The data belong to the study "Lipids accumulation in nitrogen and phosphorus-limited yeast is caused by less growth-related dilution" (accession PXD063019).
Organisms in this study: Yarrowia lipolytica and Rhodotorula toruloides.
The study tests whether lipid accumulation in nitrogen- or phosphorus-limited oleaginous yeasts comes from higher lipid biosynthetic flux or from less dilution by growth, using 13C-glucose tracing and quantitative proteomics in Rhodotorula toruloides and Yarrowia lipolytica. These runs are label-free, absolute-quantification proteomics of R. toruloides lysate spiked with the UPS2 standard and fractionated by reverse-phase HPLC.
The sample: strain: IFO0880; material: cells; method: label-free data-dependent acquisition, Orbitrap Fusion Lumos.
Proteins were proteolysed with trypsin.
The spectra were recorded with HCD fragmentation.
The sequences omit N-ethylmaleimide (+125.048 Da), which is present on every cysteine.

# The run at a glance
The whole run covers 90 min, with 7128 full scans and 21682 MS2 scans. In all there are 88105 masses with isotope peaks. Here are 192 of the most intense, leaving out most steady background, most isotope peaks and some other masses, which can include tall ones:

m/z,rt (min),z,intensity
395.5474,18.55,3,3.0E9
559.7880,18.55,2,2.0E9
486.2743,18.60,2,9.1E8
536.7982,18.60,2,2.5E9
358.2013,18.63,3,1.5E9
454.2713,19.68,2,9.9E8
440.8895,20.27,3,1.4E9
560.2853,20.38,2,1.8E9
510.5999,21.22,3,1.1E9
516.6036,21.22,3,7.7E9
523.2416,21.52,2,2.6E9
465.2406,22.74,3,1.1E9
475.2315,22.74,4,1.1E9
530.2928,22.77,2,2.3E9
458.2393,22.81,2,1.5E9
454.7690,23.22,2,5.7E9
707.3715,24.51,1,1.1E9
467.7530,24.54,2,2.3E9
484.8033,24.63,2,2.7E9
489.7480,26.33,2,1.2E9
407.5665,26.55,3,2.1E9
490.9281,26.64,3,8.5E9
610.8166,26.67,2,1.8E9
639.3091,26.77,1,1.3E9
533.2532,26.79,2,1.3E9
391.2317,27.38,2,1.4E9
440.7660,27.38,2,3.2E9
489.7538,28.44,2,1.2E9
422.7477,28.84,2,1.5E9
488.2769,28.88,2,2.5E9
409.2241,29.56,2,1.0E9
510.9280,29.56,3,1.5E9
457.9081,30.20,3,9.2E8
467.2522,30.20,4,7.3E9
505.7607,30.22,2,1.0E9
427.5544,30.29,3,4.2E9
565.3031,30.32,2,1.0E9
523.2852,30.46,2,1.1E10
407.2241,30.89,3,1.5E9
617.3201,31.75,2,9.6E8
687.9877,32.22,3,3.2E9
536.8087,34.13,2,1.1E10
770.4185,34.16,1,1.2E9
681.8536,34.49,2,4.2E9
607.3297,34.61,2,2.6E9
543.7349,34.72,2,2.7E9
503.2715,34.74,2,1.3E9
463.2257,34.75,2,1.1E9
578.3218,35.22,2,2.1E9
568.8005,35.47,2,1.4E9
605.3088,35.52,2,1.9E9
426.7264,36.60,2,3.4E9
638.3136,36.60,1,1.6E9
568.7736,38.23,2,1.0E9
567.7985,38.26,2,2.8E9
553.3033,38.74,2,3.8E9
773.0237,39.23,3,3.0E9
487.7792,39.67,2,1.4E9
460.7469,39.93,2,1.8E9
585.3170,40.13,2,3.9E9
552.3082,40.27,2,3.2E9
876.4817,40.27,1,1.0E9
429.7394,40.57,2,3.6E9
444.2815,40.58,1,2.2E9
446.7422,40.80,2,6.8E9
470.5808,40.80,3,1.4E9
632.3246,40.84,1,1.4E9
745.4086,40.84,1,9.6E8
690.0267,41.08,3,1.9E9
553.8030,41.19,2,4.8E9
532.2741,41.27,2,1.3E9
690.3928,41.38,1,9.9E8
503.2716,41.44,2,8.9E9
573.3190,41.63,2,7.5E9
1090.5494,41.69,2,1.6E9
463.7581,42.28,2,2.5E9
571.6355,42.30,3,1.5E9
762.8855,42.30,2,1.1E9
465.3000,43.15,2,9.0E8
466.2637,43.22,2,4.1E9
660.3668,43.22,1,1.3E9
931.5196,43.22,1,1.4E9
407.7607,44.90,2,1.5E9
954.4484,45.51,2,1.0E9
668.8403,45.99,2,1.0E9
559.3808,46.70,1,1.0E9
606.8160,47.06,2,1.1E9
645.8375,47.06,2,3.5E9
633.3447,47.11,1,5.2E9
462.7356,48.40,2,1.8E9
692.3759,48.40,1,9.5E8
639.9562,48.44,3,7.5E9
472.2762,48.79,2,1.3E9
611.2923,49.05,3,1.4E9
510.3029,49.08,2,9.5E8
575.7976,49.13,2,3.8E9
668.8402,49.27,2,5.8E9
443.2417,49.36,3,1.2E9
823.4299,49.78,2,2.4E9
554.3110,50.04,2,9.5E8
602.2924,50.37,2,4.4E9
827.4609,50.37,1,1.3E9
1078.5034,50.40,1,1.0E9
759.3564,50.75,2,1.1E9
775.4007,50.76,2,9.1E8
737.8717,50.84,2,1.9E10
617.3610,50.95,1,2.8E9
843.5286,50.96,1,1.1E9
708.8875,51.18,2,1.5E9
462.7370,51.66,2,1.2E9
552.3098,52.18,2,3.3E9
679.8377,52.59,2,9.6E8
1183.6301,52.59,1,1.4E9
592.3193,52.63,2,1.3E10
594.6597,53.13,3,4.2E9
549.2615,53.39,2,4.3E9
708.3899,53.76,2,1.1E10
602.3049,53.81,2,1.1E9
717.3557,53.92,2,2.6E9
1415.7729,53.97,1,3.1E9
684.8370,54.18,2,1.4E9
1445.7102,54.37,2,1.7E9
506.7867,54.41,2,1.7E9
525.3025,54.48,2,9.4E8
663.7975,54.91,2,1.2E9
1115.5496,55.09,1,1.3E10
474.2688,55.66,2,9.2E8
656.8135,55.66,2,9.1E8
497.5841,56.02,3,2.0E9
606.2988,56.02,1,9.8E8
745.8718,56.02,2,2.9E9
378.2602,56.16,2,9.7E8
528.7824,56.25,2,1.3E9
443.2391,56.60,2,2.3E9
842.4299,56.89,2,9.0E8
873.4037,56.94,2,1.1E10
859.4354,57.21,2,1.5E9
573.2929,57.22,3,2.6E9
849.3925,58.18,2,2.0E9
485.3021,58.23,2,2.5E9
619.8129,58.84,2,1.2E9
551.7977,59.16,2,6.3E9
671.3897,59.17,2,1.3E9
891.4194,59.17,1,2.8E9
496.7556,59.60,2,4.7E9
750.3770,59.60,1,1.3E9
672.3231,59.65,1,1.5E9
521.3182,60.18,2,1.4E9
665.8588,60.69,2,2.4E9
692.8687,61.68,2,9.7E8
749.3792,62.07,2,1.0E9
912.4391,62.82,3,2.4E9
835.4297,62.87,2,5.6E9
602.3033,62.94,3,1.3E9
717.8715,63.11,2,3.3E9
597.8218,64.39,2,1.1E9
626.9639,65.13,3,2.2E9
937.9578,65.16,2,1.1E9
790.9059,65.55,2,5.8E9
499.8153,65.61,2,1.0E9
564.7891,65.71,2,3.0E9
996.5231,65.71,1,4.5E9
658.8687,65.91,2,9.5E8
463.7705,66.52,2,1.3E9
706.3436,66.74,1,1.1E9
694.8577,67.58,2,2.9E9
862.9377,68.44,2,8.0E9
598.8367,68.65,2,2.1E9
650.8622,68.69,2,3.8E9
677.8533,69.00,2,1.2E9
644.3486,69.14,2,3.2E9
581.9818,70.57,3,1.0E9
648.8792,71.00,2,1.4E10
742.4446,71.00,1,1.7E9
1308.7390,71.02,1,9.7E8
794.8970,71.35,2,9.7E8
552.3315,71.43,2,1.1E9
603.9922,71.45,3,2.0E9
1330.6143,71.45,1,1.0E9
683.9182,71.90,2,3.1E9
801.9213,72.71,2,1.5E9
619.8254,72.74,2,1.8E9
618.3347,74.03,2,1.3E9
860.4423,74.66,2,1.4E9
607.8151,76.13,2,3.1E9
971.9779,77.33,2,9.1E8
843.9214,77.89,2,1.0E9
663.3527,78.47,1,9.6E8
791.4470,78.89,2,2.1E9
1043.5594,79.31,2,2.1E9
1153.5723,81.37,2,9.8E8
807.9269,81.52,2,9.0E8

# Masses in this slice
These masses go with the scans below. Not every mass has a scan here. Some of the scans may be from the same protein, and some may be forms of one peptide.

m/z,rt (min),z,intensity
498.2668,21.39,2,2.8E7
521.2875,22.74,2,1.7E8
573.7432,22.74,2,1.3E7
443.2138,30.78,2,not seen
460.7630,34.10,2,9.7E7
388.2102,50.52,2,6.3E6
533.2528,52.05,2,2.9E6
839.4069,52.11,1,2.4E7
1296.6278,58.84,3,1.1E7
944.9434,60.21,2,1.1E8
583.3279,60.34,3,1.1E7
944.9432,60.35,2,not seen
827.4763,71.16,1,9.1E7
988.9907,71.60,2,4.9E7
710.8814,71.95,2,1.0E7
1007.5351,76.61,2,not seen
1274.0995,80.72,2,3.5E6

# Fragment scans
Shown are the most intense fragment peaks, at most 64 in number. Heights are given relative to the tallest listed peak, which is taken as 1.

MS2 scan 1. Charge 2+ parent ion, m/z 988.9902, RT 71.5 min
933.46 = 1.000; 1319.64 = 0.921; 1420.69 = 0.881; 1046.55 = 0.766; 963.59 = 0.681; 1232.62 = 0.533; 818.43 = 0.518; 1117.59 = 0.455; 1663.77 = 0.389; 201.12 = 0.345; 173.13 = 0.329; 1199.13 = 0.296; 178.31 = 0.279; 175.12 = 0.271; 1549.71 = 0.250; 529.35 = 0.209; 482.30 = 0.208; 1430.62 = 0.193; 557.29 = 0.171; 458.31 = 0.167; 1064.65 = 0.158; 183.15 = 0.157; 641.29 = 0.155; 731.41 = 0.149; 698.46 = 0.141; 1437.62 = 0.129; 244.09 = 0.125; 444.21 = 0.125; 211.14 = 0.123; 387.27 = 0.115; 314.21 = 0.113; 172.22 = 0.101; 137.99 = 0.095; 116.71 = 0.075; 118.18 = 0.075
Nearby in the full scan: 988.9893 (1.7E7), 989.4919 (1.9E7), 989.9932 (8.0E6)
Annotation:
a2: 173.13
y1: 175.12
b2: 201.12
int. NE: 244.09
b3: 314.21
y3: 387.27
y4: 458.31
y5: 529.35
b5: 557.29
y7: 731.41
y8: 818.43
y9: 933.46
y10: 1046.55
y11: 1117.59
y12: 1232.62
y13: 1319.64
y14: 1420.69
b14-H2O: 1430.62
y15: 1549.71
y16: 1663.77
Suggested sequence: SLLNETSDALDSSDAALVR
Posterior probability: 99%

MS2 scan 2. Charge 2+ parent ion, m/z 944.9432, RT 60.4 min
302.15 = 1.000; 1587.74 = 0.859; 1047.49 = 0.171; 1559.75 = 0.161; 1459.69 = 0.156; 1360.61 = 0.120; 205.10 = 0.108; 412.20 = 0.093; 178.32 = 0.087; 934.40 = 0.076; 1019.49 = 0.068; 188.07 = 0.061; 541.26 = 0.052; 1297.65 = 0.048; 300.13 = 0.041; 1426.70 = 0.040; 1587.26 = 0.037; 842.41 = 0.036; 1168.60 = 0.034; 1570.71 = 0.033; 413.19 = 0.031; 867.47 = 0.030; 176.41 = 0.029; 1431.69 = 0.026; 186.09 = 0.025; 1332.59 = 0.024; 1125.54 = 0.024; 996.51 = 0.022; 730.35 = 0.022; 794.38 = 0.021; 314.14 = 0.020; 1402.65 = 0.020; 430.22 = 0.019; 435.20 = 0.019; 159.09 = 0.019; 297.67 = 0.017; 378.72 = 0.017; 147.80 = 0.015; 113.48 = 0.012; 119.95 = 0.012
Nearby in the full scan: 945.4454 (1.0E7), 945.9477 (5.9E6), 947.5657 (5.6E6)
Annotation:
imm(W): 159.09
b2: 186.09
y1: 205.10
b3: 300.13
y2: 302.15
int. PSE: 314.14
y3-H2O: 412.20
y3-NH3: 413.19
int. PSEVQ: 541.26
b13^2: 730.35
b14^2: 794.38
y7: 842.41
b8: 934.40
a9: 1019.49
b9: 1047.49
y10: 1168.60
y11: 1297.65
b12: 1360.61
y12: 1426.70
a13: 1431.69
b13: 1459.69
a14: 1559.75
b14-NH3: 1570.71
b14: 1587.74
Suggested sequence: ANNYEEGRIPSEVQPW
Posterior probability: 99%

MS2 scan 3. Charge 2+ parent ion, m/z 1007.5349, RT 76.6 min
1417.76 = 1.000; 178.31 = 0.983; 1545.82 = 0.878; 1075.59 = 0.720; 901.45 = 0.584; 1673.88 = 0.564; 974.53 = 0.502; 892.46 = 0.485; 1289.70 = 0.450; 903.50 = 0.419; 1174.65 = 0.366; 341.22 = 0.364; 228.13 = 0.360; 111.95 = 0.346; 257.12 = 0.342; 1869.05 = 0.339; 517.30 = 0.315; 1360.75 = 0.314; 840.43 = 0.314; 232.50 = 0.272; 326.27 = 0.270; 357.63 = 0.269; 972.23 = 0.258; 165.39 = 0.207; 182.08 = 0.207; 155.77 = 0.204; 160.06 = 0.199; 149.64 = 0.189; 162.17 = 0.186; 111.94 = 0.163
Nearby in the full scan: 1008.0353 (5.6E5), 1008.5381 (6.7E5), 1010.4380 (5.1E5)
Annotation: none
Suggested sequence: unassigned

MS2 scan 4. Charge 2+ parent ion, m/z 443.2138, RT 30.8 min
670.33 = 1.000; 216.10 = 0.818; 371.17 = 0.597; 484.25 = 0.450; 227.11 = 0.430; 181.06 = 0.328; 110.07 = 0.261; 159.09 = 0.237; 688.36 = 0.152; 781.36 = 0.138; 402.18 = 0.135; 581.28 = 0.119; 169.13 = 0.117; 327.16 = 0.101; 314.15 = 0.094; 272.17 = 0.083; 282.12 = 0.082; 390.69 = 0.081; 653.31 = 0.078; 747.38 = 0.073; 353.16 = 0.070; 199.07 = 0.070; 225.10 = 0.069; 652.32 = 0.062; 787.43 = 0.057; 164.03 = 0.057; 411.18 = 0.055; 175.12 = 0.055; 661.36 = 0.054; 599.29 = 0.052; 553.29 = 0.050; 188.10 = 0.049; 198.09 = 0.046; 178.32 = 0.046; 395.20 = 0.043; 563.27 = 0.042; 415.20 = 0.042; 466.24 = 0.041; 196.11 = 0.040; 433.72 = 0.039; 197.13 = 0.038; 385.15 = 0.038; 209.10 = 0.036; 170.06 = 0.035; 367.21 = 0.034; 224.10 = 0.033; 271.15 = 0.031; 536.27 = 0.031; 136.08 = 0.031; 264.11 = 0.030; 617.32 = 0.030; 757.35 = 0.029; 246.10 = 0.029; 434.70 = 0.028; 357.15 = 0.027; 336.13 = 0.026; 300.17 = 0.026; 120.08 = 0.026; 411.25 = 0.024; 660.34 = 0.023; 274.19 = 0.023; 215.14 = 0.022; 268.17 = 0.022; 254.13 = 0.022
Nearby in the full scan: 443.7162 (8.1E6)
Annotation:
imm(H): 110.07
imm(W): 159.09
a2: 188.10
b2-H2O: 198.09
b2-NH3: 199.07
y2-H2O: 209.10
b2: 216.10
int. SH: 225.10
y2: 227.11
int. GSH-H2O: 264.11
int. WI-CO: 272.17
int. GSH: 282.12
int. WI: 300.17
y3: 314.15
y4-H2O: 353.16
y4: 371.17
b3-NH3: 385.15
y7-H2O^2: 390.69
int. IGSH: 395.20
b3: 402.18
precursor-NH3^2: 434.70
y5-H2O: 466.24
y5: 484.25
y6-H2O: 652.32
y6: 670.33
y7-NH3: 781.36
Suggested sequence: SQWIGSHA
Posterior probability: 99%

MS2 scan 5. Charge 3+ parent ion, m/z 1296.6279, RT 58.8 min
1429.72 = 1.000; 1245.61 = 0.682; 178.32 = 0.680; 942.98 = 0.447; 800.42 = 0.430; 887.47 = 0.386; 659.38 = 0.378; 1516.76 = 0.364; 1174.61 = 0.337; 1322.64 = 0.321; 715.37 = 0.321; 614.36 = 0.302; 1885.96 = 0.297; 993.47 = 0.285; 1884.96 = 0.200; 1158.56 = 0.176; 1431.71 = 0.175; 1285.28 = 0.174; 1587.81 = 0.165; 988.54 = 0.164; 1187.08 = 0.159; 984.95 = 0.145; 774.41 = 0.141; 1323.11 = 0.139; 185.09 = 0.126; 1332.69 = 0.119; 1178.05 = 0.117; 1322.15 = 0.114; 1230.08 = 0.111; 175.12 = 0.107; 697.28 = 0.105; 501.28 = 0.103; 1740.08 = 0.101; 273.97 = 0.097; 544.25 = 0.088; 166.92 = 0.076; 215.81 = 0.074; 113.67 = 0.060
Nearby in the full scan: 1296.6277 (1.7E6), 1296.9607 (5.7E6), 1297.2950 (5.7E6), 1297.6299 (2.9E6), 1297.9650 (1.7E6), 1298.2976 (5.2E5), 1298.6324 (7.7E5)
Annotation:
y1: 175.12
int. SP: 185.09
b5: 501.28
b6: 614.36
y6: 659.38
y14^2: 715.37
y7: 774.41
b8: 800.42
b9: 887.47
y19^2: 942.98
y9: 988.54
b21-H2O^2: 993.47
b12: 1158.56
y11: 1174.61
b25-NH3^2: 1178.05
b26^2: 1230.08
b13: 1245.61
y27^2: 1322.15
y27^2+i: 1322.64
y13: 1332.69
y14: 1429.72
y15: 1516.76
y16: 1587.81
y19: 1884.96
y19+i: 1885.96
Suggested sequence: TRTAAIADSPSSSPGDSEATTPSLASPSAGETLDAQTIAR
Posterior probability: 90%

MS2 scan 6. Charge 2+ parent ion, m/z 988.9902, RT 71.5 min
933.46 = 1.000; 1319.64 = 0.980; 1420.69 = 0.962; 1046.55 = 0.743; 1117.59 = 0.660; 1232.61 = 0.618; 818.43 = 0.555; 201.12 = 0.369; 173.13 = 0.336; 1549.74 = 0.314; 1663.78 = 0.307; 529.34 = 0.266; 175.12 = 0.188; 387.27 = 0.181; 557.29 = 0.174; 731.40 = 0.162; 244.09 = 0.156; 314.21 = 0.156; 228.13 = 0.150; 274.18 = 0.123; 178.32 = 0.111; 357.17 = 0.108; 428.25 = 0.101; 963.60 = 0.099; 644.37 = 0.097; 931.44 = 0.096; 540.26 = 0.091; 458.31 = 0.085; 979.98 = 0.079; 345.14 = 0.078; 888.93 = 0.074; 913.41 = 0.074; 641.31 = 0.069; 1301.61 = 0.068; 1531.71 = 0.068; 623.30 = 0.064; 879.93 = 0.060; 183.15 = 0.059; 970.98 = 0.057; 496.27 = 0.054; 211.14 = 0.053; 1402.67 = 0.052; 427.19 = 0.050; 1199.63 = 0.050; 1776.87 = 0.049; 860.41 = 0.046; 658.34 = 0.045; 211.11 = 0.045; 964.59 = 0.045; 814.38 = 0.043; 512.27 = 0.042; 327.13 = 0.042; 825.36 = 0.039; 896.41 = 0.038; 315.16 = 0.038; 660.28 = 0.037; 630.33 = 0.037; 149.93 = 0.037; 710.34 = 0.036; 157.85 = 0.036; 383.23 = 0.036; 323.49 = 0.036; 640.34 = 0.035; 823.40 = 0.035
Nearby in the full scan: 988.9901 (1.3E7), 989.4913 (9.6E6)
Same precursor as scan 1 and at about the same time. The peaks in common include scan 1's y9, y10, y11, y12, y13, y14, y15 and y16.
Annotation:
a2: 173.13
y1: 175.12
b2: 201.12
int. LN: 228.13
int. NE: 244.09
y2: 274.18
b3: 314.21
int. NET-H2O: 327.13
int. NET: 345.14
int. LNE: 357.17
y3: 387.27
b4: 428.25
y4: 458.31
y5: 529.34
b5-NH3: 540.26
b5: 557.29
b6-H2O: 640.34
b6-NH3: 641.31
y6: 644.37
b6: 658.34
y7: 731.40
y8: 818.43
y16-H2O^2: 823.40
b8: 860.41
y17-H2O^2: 879.93
y17^2: 888.93
b9-H2O: 913.41
b9: 931.44
y9: 933.46
precursor-H2O^2: 979.98
y10: 1046.55
y11: 1117.59
y12: 1232.61
y13: 1319.64
y14-H2O: 1402.67
y14: 1420.69
y15-H2O: 1531.71
y15: 1549.74
y16: 1663.78
y17: 1776.87
Suggested sequence: SLLNETSDALDSSDAALVR
Posterior probability: 99%

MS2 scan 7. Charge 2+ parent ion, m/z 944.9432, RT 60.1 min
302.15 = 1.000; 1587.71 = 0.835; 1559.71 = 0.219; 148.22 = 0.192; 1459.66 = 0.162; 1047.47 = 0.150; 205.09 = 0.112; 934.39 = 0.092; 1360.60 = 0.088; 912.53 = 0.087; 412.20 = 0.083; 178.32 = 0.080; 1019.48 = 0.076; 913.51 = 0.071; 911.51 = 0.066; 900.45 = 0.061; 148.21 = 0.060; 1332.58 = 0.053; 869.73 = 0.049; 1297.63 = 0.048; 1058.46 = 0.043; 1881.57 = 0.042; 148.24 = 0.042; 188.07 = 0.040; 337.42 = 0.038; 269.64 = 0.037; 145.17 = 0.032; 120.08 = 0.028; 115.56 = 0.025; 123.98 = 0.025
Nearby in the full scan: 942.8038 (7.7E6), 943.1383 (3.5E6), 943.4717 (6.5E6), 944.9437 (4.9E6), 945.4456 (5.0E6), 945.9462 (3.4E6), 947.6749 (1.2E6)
The same precursor as scan 2 and at about the same time. Shared peaks include scan 2's b8, b9, b12, b13, b14, y1, y2 and y11.
Annotation:
y1: 205.09
y2: 302.15
b8: 934.39
a9: 1019.48
b9: 1047.47
y11: 1297.63
b12: 1360.60
b13: 1459.66
b14: 1587.71
Suggested sequence: ANNYEEGRIPSEVQPW
Posterior probability: 90%

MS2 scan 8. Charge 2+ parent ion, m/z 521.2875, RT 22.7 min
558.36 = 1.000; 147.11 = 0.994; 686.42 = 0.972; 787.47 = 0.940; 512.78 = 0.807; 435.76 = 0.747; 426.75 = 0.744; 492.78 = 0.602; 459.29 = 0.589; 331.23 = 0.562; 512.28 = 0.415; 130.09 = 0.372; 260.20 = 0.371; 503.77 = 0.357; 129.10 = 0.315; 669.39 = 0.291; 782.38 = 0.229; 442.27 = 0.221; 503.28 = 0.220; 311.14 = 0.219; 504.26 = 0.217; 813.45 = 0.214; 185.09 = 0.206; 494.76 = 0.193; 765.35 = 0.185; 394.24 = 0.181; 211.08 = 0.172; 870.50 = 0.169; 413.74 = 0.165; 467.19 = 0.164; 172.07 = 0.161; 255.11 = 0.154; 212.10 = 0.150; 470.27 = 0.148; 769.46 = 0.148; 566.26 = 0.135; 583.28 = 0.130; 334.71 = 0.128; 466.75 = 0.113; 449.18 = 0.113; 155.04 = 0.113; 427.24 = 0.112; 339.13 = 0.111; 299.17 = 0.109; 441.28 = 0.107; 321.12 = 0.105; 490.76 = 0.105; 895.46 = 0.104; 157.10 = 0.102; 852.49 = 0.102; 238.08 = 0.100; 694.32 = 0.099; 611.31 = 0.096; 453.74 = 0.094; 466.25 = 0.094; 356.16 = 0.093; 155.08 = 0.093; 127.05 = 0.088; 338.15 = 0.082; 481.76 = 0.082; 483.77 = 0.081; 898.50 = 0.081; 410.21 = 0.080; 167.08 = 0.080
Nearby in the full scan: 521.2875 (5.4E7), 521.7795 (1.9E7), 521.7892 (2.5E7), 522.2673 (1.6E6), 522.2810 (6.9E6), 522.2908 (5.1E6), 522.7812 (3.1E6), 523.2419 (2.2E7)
Annotation:
y1-H2O: 129.10
y1-NH3: 130.09
y1: 147.11
b2-NH3: 155.04
int. T[-18.0106]T-CO: 157.10
int. T[-18.0106]T-H2O: 167.08
b2: 172.07
int. T[-18.0106]T: 185.09
b3-NH3: 238.08
b3: 255.11
y2: 260.20
int. VQA: 299.17
y3: 331.23
b4-H2O: 338.15
b4-NH3: 339.13
b4: 356.16
y7^2: 394.24
y8-H2O^2: 426.75
y8-NH3^2: 427.24
y8^2: 435.76
y4-H2O: 441.28
y4-NH3: 442.27
y4: 459.29
b5-NH3: 467.19
y9-H2O^2: 483.77
y9^2: 492.78
precursor-H2O^2: 512.28
precursor-NH3^2: 512.78
y5: 558.36
b6-NH3: 566.26
b6: 583.28
y6-NH3: 669.39
y6: 686.42
b7-NH3: 694.32
b8-NH3: 765.35
y7-H2O: 769.46
b8: 782.38
y7: 787.47
y8-H2O: 852.49
y8: 870.50
b9: 895.46
Suggested sequence: GNT[-18.0106]TQVQAIK
Posterior probability: 85%

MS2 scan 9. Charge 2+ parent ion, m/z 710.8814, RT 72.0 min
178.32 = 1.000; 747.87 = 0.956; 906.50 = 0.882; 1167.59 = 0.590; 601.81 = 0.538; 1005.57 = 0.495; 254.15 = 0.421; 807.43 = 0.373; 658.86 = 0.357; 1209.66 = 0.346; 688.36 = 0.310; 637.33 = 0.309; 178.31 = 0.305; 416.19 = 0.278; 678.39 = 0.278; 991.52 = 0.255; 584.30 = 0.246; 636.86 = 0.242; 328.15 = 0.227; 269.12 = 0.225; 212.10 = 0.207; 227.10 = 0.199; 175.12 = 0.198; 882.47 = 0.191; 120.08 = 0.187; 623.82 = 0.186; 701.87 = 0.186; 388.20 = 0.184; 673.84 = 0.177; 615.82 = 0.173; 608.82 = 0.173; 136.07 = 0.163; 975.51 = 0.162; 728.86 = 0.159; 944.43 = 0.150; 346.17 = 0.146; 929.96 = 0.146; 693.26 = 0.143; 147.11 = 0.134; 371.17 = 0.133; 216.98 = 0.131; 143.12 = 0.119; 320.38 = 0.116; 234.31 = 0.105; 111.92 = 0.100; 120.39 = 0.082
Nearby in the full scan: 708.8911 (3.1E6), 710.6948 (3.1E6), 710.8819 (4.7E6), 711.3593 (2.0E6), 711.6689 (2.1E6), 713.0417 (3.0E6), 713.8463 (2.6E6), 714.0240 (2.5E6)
Annotation:
imm(F): 120.08
imm(Y): 136.07
y1: 175.12
b2: 212.10
b3: 269.12
a4: 388.20
b4: 416.19
y6: 678.39
precursor-H2O^2: 701.87
y7: 807.43
y8: 906.50
y9: 1005.57
y11: 1209.66
Suggested sequence: PNGFVVEGIGYIR
Posterior probability: 99%

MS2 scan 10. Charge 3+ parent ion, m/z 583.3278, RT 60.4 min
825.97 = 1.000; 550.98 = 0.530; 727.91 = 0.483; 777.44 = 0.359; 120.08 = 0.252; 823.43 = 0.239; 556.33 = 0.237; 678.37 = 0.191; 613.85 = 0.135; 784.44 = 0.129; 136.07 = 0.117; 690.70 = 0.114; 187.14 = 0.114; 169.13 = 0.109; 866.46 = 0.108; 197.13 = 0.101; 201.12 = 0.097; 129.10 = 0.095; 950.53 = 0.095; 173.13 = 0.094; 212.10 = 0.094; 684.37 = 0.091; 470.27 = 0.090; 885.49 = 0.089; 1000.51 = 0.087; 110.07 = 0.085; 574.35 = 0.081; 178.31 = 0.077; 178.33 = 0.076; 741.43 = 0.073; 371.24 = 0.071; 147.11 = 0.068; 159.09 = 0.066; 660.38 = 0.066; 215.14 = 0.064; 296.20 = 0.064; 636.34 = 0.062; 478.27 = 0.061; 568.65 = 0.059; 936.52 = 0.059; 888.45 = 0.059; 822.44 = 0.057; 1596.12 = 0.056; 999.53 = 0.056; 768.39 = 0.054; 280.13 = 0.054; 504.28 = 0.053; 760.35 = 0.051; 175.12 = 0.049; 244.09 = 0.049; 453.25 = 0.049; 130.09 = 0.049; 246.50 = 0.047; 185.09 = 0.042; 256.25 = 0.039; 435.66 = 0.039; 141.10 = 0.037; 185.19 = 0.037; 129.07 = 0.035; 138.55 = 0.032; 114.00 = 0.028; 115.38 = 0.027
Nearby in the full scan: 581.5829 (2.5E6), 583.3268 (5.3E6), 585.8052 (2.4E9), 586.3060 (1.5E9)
Annotation:
y1: 175.12
int. PVV: 296.20
b9^2: 504.28
y15^3: 550.98
y10^2: 556.33
y11^2: 613.85
y12^2: 678.37
y13^2: 727.91
y7: 741.43
y14^2: 777.44
y15^2: 825.97
Suggested sequence: PPVVEDLTRPLTPTGR
Posterior probability: 99%

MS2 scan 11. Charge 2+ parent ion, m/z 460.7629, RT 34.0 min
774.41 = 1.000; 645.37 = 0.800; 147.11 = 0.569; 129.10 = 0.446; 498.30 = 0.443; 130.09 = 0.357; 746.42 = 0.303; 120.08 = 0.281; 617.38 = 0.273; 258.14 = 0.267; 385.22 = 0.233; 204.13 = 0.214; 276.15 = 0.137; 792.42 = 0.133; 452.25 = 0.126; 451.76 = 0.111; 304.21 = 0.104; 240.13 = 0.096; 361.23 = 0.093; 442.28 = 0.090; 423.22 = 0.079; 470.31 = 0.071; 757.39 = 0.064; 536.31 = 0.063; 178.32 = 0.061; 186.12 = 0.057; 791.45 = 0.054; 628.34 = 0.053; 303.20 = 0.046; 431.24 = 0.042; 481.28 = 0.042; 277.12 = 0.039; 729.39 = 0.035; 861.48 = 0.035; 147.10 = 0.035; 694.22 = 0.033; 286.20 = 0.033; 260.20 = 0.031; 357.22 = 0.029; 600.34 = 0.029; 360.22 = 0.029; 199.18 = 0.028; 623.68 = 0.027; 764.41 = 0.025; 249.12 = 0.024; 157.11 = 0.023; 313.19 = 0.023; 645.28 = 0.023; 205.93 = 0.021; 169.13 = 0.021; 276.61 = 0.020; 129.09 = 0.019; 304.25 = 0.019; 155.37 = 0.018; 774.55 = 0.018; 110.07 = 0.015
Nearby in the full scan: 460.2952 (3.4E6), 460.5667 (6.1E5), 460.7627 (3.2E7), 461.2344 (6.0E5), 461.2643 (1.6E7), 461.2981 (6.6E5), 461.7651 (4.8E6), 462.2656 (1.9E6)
Annotation:
imm(F): 120.08
y1-H2O: 129.10
y1-NH3: 130.09
y1: 147.11
int. FE-CO: 249.12
y2-H2O: 258.14
y2: 276.15
int. FE: 277.12
a3: 357.22
b3: 385.22
y3: 423.22
precursor-H2O^2: 451.76
precursor-NH3^2: 452.25
a4: 470.31
b4-NH3: 481.28
b4: 498.30
y4: 536.31
a5: 617.38
b5-NH3: 628.34
b5: 645.37
a6: 746.42
b6-NH3: 757.39
b6: 774.41
Suggested sequence: RVELFEK
Posterior probability: 90%

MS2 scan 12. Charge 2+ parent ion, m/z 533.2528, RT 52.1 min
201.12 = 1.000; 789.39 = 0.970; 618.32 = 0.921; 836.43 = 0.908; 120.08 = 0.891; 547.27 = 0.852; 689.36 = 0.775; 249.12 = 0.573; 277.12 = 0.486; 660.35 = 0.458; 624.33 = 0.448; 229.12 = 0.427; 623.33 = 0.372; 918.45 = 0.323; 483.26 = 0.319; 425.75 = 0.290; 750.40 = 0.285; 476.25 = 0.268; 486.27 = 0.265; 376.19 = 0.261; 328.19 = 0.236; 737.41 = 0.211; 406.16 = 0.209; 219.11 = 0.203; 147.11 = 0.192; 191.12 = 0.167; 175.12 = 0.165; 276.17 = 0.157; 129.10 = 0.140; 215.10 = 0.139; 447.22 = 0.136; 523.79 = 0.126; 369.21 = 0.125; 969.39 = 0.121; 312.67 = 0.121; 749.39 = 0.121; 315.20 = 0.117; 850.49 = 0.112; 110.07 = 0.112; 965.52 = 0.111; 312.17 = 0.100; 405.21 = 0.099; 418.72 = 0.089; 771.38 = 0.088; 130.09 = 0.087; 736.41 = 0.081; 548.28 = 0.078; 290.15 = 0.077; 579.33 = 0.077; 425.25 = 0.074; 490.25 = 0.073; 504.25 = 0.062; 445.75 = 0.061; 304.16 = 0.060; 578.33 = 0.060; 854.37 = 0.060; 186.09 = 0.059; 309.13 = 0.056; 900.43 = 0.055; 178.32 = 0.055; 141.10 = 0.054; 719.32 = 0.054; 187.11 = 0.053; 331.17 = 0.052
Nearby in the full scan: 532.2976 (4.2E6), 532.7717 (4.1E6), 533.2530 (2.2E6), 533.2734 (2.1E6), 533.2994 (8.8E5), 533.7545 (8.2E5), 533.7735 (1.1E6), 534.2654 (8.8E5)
Annotation:
imm(F): 120.08
y1: 175.12
a2: 249.12
b2: 277.12
y2: 304.16
b3: 406.16
y3: 490.25
y4: 547.27
y5: 660.35
y6-H2O: 771.38
y6: 789.39
y7-H2O: 900.43
y7: 918.45
Suggested sequence: FEELGWER
Posterior probability: 99%

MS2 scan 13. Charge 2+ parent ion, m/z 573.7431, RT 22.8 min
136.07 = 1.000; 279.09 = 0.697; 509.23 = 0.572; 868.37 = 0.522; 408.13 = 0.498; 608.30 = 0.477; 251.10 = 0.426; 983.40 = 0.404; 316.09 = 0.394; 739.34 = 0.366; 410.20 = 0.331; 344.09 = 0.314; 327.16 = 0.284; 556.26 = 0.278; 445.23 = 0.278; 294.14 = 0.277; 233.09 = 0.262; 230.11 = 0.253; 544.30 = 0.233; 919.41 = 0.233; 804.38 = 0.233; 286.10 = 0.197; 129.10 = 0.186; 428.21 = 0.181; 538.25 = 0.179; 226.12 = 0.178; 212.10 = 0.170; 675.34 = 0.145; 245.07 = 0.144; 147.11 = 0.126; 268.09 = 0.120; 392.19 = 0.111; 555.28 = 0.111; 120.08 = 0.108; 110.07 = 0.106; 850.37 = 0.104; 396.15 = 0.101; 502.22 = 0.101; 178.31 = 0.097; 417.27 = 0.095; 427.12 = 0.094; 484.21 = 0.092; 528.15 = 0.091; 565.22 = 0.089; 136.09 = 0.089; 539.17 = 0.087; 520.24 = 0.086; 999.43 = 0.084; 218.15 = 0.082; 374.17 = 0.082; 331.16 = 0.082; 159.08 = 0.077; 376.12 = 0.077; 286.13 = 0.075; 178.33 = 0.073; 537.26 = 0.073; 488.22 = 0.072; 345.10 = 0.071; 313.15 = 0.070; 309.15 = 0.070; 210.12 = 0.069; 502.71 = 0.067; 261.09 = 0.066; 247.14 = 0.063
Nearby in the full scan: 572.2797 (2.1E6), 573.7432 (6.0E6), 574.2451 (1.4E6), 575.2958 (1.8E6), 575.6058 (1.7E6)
Annotation:
y1-H2O: 129.10
imm(Y): 136.07
y1: 147.11
int. DE: 245.07
a2: 251.10
b2-H2O: 261.09
b2: 279.09
y2: 294.14
b3: 408.13
y4-CH4SO: 445.23
y4: 509.23
b4: 539.17
y5-CH4SO: 544.30
precursor-NH3^2: 565.22
y5: 608.30
y6-CH4SO: 675.34
y6: 739.34
y7-CH4SO: 804.38
y7-H2O: 850.37
y7: 868.37
y8-CH4SO: 919.41
y8: 983.40
Suggested sequence: YDEMVSQM[+15.9949]K
Posterior probability: 99%

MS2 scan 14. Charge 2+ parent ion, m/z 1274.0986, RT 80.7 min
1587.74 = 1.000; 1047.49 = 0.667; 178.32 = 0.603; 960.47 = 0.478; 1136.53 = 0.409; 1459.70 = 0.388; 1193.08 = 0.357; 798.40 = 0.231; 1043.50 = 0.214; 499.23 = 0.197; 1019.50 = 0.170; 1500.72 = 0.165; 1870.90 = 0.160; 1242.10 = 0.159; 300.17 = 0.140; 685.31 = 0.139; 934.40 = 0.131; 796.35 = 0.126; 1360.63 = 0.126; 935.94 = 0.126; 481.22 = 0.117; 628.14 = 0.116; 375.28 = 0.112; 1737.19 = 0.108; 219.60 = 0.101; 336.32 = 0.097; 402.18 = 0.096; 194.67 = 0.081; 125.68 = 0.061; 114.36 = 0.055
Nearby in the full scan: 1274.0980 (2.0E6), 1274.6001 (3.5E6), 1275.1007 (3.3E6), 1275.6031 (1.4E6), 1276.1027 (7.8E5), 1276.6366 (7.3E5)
Relative to scan 2, this peptide measures about 658.31 Da heavier. The peaks in common include scan 2's b8, b9, b12, b13 and b14. Moved by the same mass: that scan's y2 to 960.47 (y8 here), y7 to 1500.72 (y13 here).
Annotation:
int. WI: 300.17
int. WSQ: 402.18
int. QPWS: 499.23
int. PWSQW: 685.31
int. PWSQWI: 798.40
b8: 934.40
b16^2: 935.94
y8: 960.47
a9: 1019.50
b18^2: 1043.50
b9: 1047.49
b19^2: 1136.53
b20^2: 1193.08
b12: 1360.63
b13: 1459.70
y13: 1500.72
b14: 1587.74
b16: 1870.90
Suggested sequence: ANNYEEGRIPSEVQPWSQWIGS
Posterior probability: 90%

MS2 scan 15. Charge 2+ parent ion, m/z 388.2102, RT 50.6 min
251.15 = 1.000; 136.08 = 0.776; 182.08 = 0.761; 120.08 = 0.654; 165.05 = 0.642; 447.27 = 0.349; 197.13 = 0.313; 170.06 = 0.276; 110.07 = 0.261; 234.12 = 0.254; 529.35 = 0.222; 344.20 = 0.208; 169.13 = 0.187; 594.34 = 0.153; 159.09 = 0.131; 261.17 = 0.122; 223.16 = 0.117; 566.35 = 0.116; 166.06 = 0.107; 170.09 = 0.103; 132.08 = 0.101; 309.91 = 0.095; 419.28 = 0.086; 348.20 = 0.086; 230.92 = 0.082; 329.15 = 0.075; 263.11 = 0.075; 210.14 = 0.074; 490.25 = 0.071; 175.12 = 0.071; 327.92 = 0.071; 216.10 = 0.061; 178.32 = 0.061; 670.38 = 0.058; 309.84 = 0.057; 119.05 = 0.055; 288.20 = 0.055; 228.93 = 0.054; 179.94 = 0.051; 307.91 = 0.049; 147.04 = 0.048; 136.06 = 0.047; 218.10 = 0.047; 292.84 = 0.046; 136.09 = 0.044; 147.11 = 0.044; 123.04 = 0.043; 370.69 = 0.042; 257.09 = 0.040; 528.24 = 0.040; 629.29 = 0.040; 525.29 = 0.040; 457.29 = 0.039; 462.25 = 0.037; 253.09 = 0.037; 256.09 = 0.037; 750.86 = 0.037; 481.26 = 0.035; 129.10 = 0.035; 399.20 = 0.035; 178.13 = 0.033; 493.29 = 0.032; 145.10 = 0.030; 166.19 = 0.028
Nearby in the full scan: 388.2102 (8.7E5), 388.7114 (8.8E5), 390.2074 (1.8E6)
Annotation: none
Suggested sequence: not identified

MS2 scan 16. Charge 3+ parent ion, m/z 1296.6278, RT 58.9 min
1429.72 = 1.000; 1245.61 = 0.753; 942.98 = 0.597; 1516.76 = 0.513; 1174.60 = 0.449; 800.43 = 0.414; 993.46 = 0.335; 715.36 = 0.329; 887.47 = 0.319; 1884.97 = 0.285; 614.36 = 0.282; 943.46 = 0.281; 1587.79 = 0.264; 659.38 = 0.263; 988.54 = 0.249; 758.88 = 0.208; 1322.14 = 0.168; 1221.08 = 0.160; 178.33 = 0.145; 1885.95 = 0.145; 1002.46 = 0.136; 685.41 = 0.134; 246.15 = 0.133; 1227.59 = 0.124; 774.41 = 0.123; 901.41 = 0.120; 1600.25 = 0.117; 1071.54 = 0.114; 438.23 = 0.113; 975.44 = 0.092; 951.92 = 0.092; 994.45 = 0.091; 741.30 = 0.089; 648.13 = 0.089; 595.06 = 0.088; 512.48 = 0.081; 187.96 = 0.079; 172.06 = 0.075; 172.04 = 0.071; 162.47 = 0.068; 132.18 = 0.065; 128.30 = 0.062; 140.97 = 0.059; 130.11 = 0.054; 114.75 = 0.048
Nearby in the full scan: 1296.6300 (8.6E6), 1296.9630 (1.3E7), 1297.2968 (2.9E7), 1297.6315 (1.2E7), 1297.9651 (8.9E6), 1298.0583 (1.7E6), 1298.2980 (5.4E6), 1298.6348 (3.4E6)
Same precursor as scan 5 and at about the same time. The peaks in common include scan 5's y9, y11, y14, y14^2, y15, y16, y19 and y19^2.
Annotation:
y2: 246.15
b6: 614.36
y6: 659.38
b7: 685.41
y14^2: 715.36
y15^2: 758.88
y7: 774.41
b8: 800.43
b9: 887.47
b19^2: 901.41
y19^2: 942.98
b20^2: 951.92
y9: 988.54
b21-H2O^2: 993.46
b21^2: 1002.46
b11: 1071.54
y11: 1174.60
b26-H2O^2: 1221.08
b13-H2O: 1227.59
b13: 1245.61
b28^2: 1322.14
y14: 1429.72
y15: 1516.76
y16: 1587.79
y19: 1884.97
Suggested sequence: TRTAAIADSPSSSPGDSEATTPSLASPSAGETLDAQTIAR
Posterior probability: 90%

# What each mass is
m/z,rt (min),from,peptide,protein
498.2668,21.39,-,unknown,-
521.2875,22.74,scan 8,GNT[-18.0106]TQVQAIK,BY PROTMAP: gi|472584330|gb|EMS21924.1| protein of 14-3-3 protein family [Rhodosporidium toruloides NP11] gi|647395337|emb|CDR36665.1| RHTO0S02e05248g1_1 [Rhodosporidium toruloides] (A0A0K3CN55)
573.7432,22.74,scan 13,YDEMVSQM[+15.9949]K,BY PROTMAP: gi|472584330|gb|EMS21924.1| protein of 14-3-3 protein family [Rhodosporidium toruloides NP11] gi|647395337|emb|CDR36665.1| RHTO0S02e05248g1_1 [Rhodosporidium toruloides] (A0A0K3CN55)
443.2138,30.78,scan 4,SQWIGSHA,Ammonium-dependent carbamoyl phosphate synthetase (A0A061AEN9)
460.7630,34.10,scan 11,RVELFEK,P-loop containing nucleoside triphosphate hydrolase protein (A0A2T0AFJ9)
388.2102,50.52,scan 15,unknown,-
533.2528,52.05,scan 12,FEELGWER,Ammonium-dependent carbamoyl phosphate synthetase (A0A061AEN9)
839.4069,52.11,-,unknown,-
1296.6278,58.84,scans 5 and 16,TRTAAIADSPSSSPGDSEATTPSLASPSAGETLDAQTIAR,P-loop containing nucleoside triphosphate hydrolase protein (A0A2T0AFJ9)
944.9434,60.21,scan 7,ANNYEEGRIPSEVQPW,Ammonium-dependent carbamoyl phosphate synthetase (A0A061AEN9)
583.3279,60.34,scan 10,PPVVEDLTRPLTPTGR,Proteophosphoglycan ppg4 (A0A2T0ABF4)
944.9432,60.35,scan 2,ANNYEEGRIPSEVQPW,Ammonium-dependent carbamoyl phosphate synthetase (A0A061AEN9)
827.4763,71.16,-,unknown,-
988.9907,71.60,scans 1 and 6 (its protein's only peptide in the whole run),SLLNETSDALDSSDAALVR,Microbody peroxisome biogenesis protein peroxin 3 (A0A0K3CRI0) (rests on one peptide)
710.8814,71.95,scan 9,PNGFVVEGIGYIR,Proteophosphoglycan ppg4 (A0A2T0ABF4)
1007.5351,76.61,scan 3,unknown,-
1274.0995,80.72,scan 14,ANNYEEGRIPSEVQPWSQWIGS,Ammonium-dependent carbamoyl phosphate synthetase (A0A061AEN9)

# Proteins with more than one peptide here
- Scans 2, 4, 7, 12 and 14: 4 peptides of Ammonium-dependent carbamoyl phosphate synthetase (RHTO0S_01e12508g, A0A061AEN9). These scans cover residues 699-706 and 1157-1180 of its 1180 residues.
- Scans 5, 11 and 16: 2 peptides of P-loop containing nucleoside triphosphate hydrolase protein (AAT19DRAFT_12209, A0A2T0AFJ9). These scans cover residues 189-228 and 550-556 of its 713 residues.
- Scans 8 and 13: 2 peptides of BY PROTMAP: gi|472584330|gb|EMS21924.1| protein of 14-3-3 protein family [Rhodosporidium toruloides NP11] gi|647395337|emb|CDR36665.1| RHTO0S02e05248g1_1 [Rhodosporidium toruloides] (FGENESH: predicted gene_8.327, A0A0K3CN55). These scans cover residues 23-31 and 77-86 of its 233 residues.
- Scans 9 and 10: 2 peptides of Proteophosphoglycan ppg4 (AAT19DRAFT_14366, A0A2T0ABF4). These scans cover residues 21-36 and 79-91 of its 810 residues.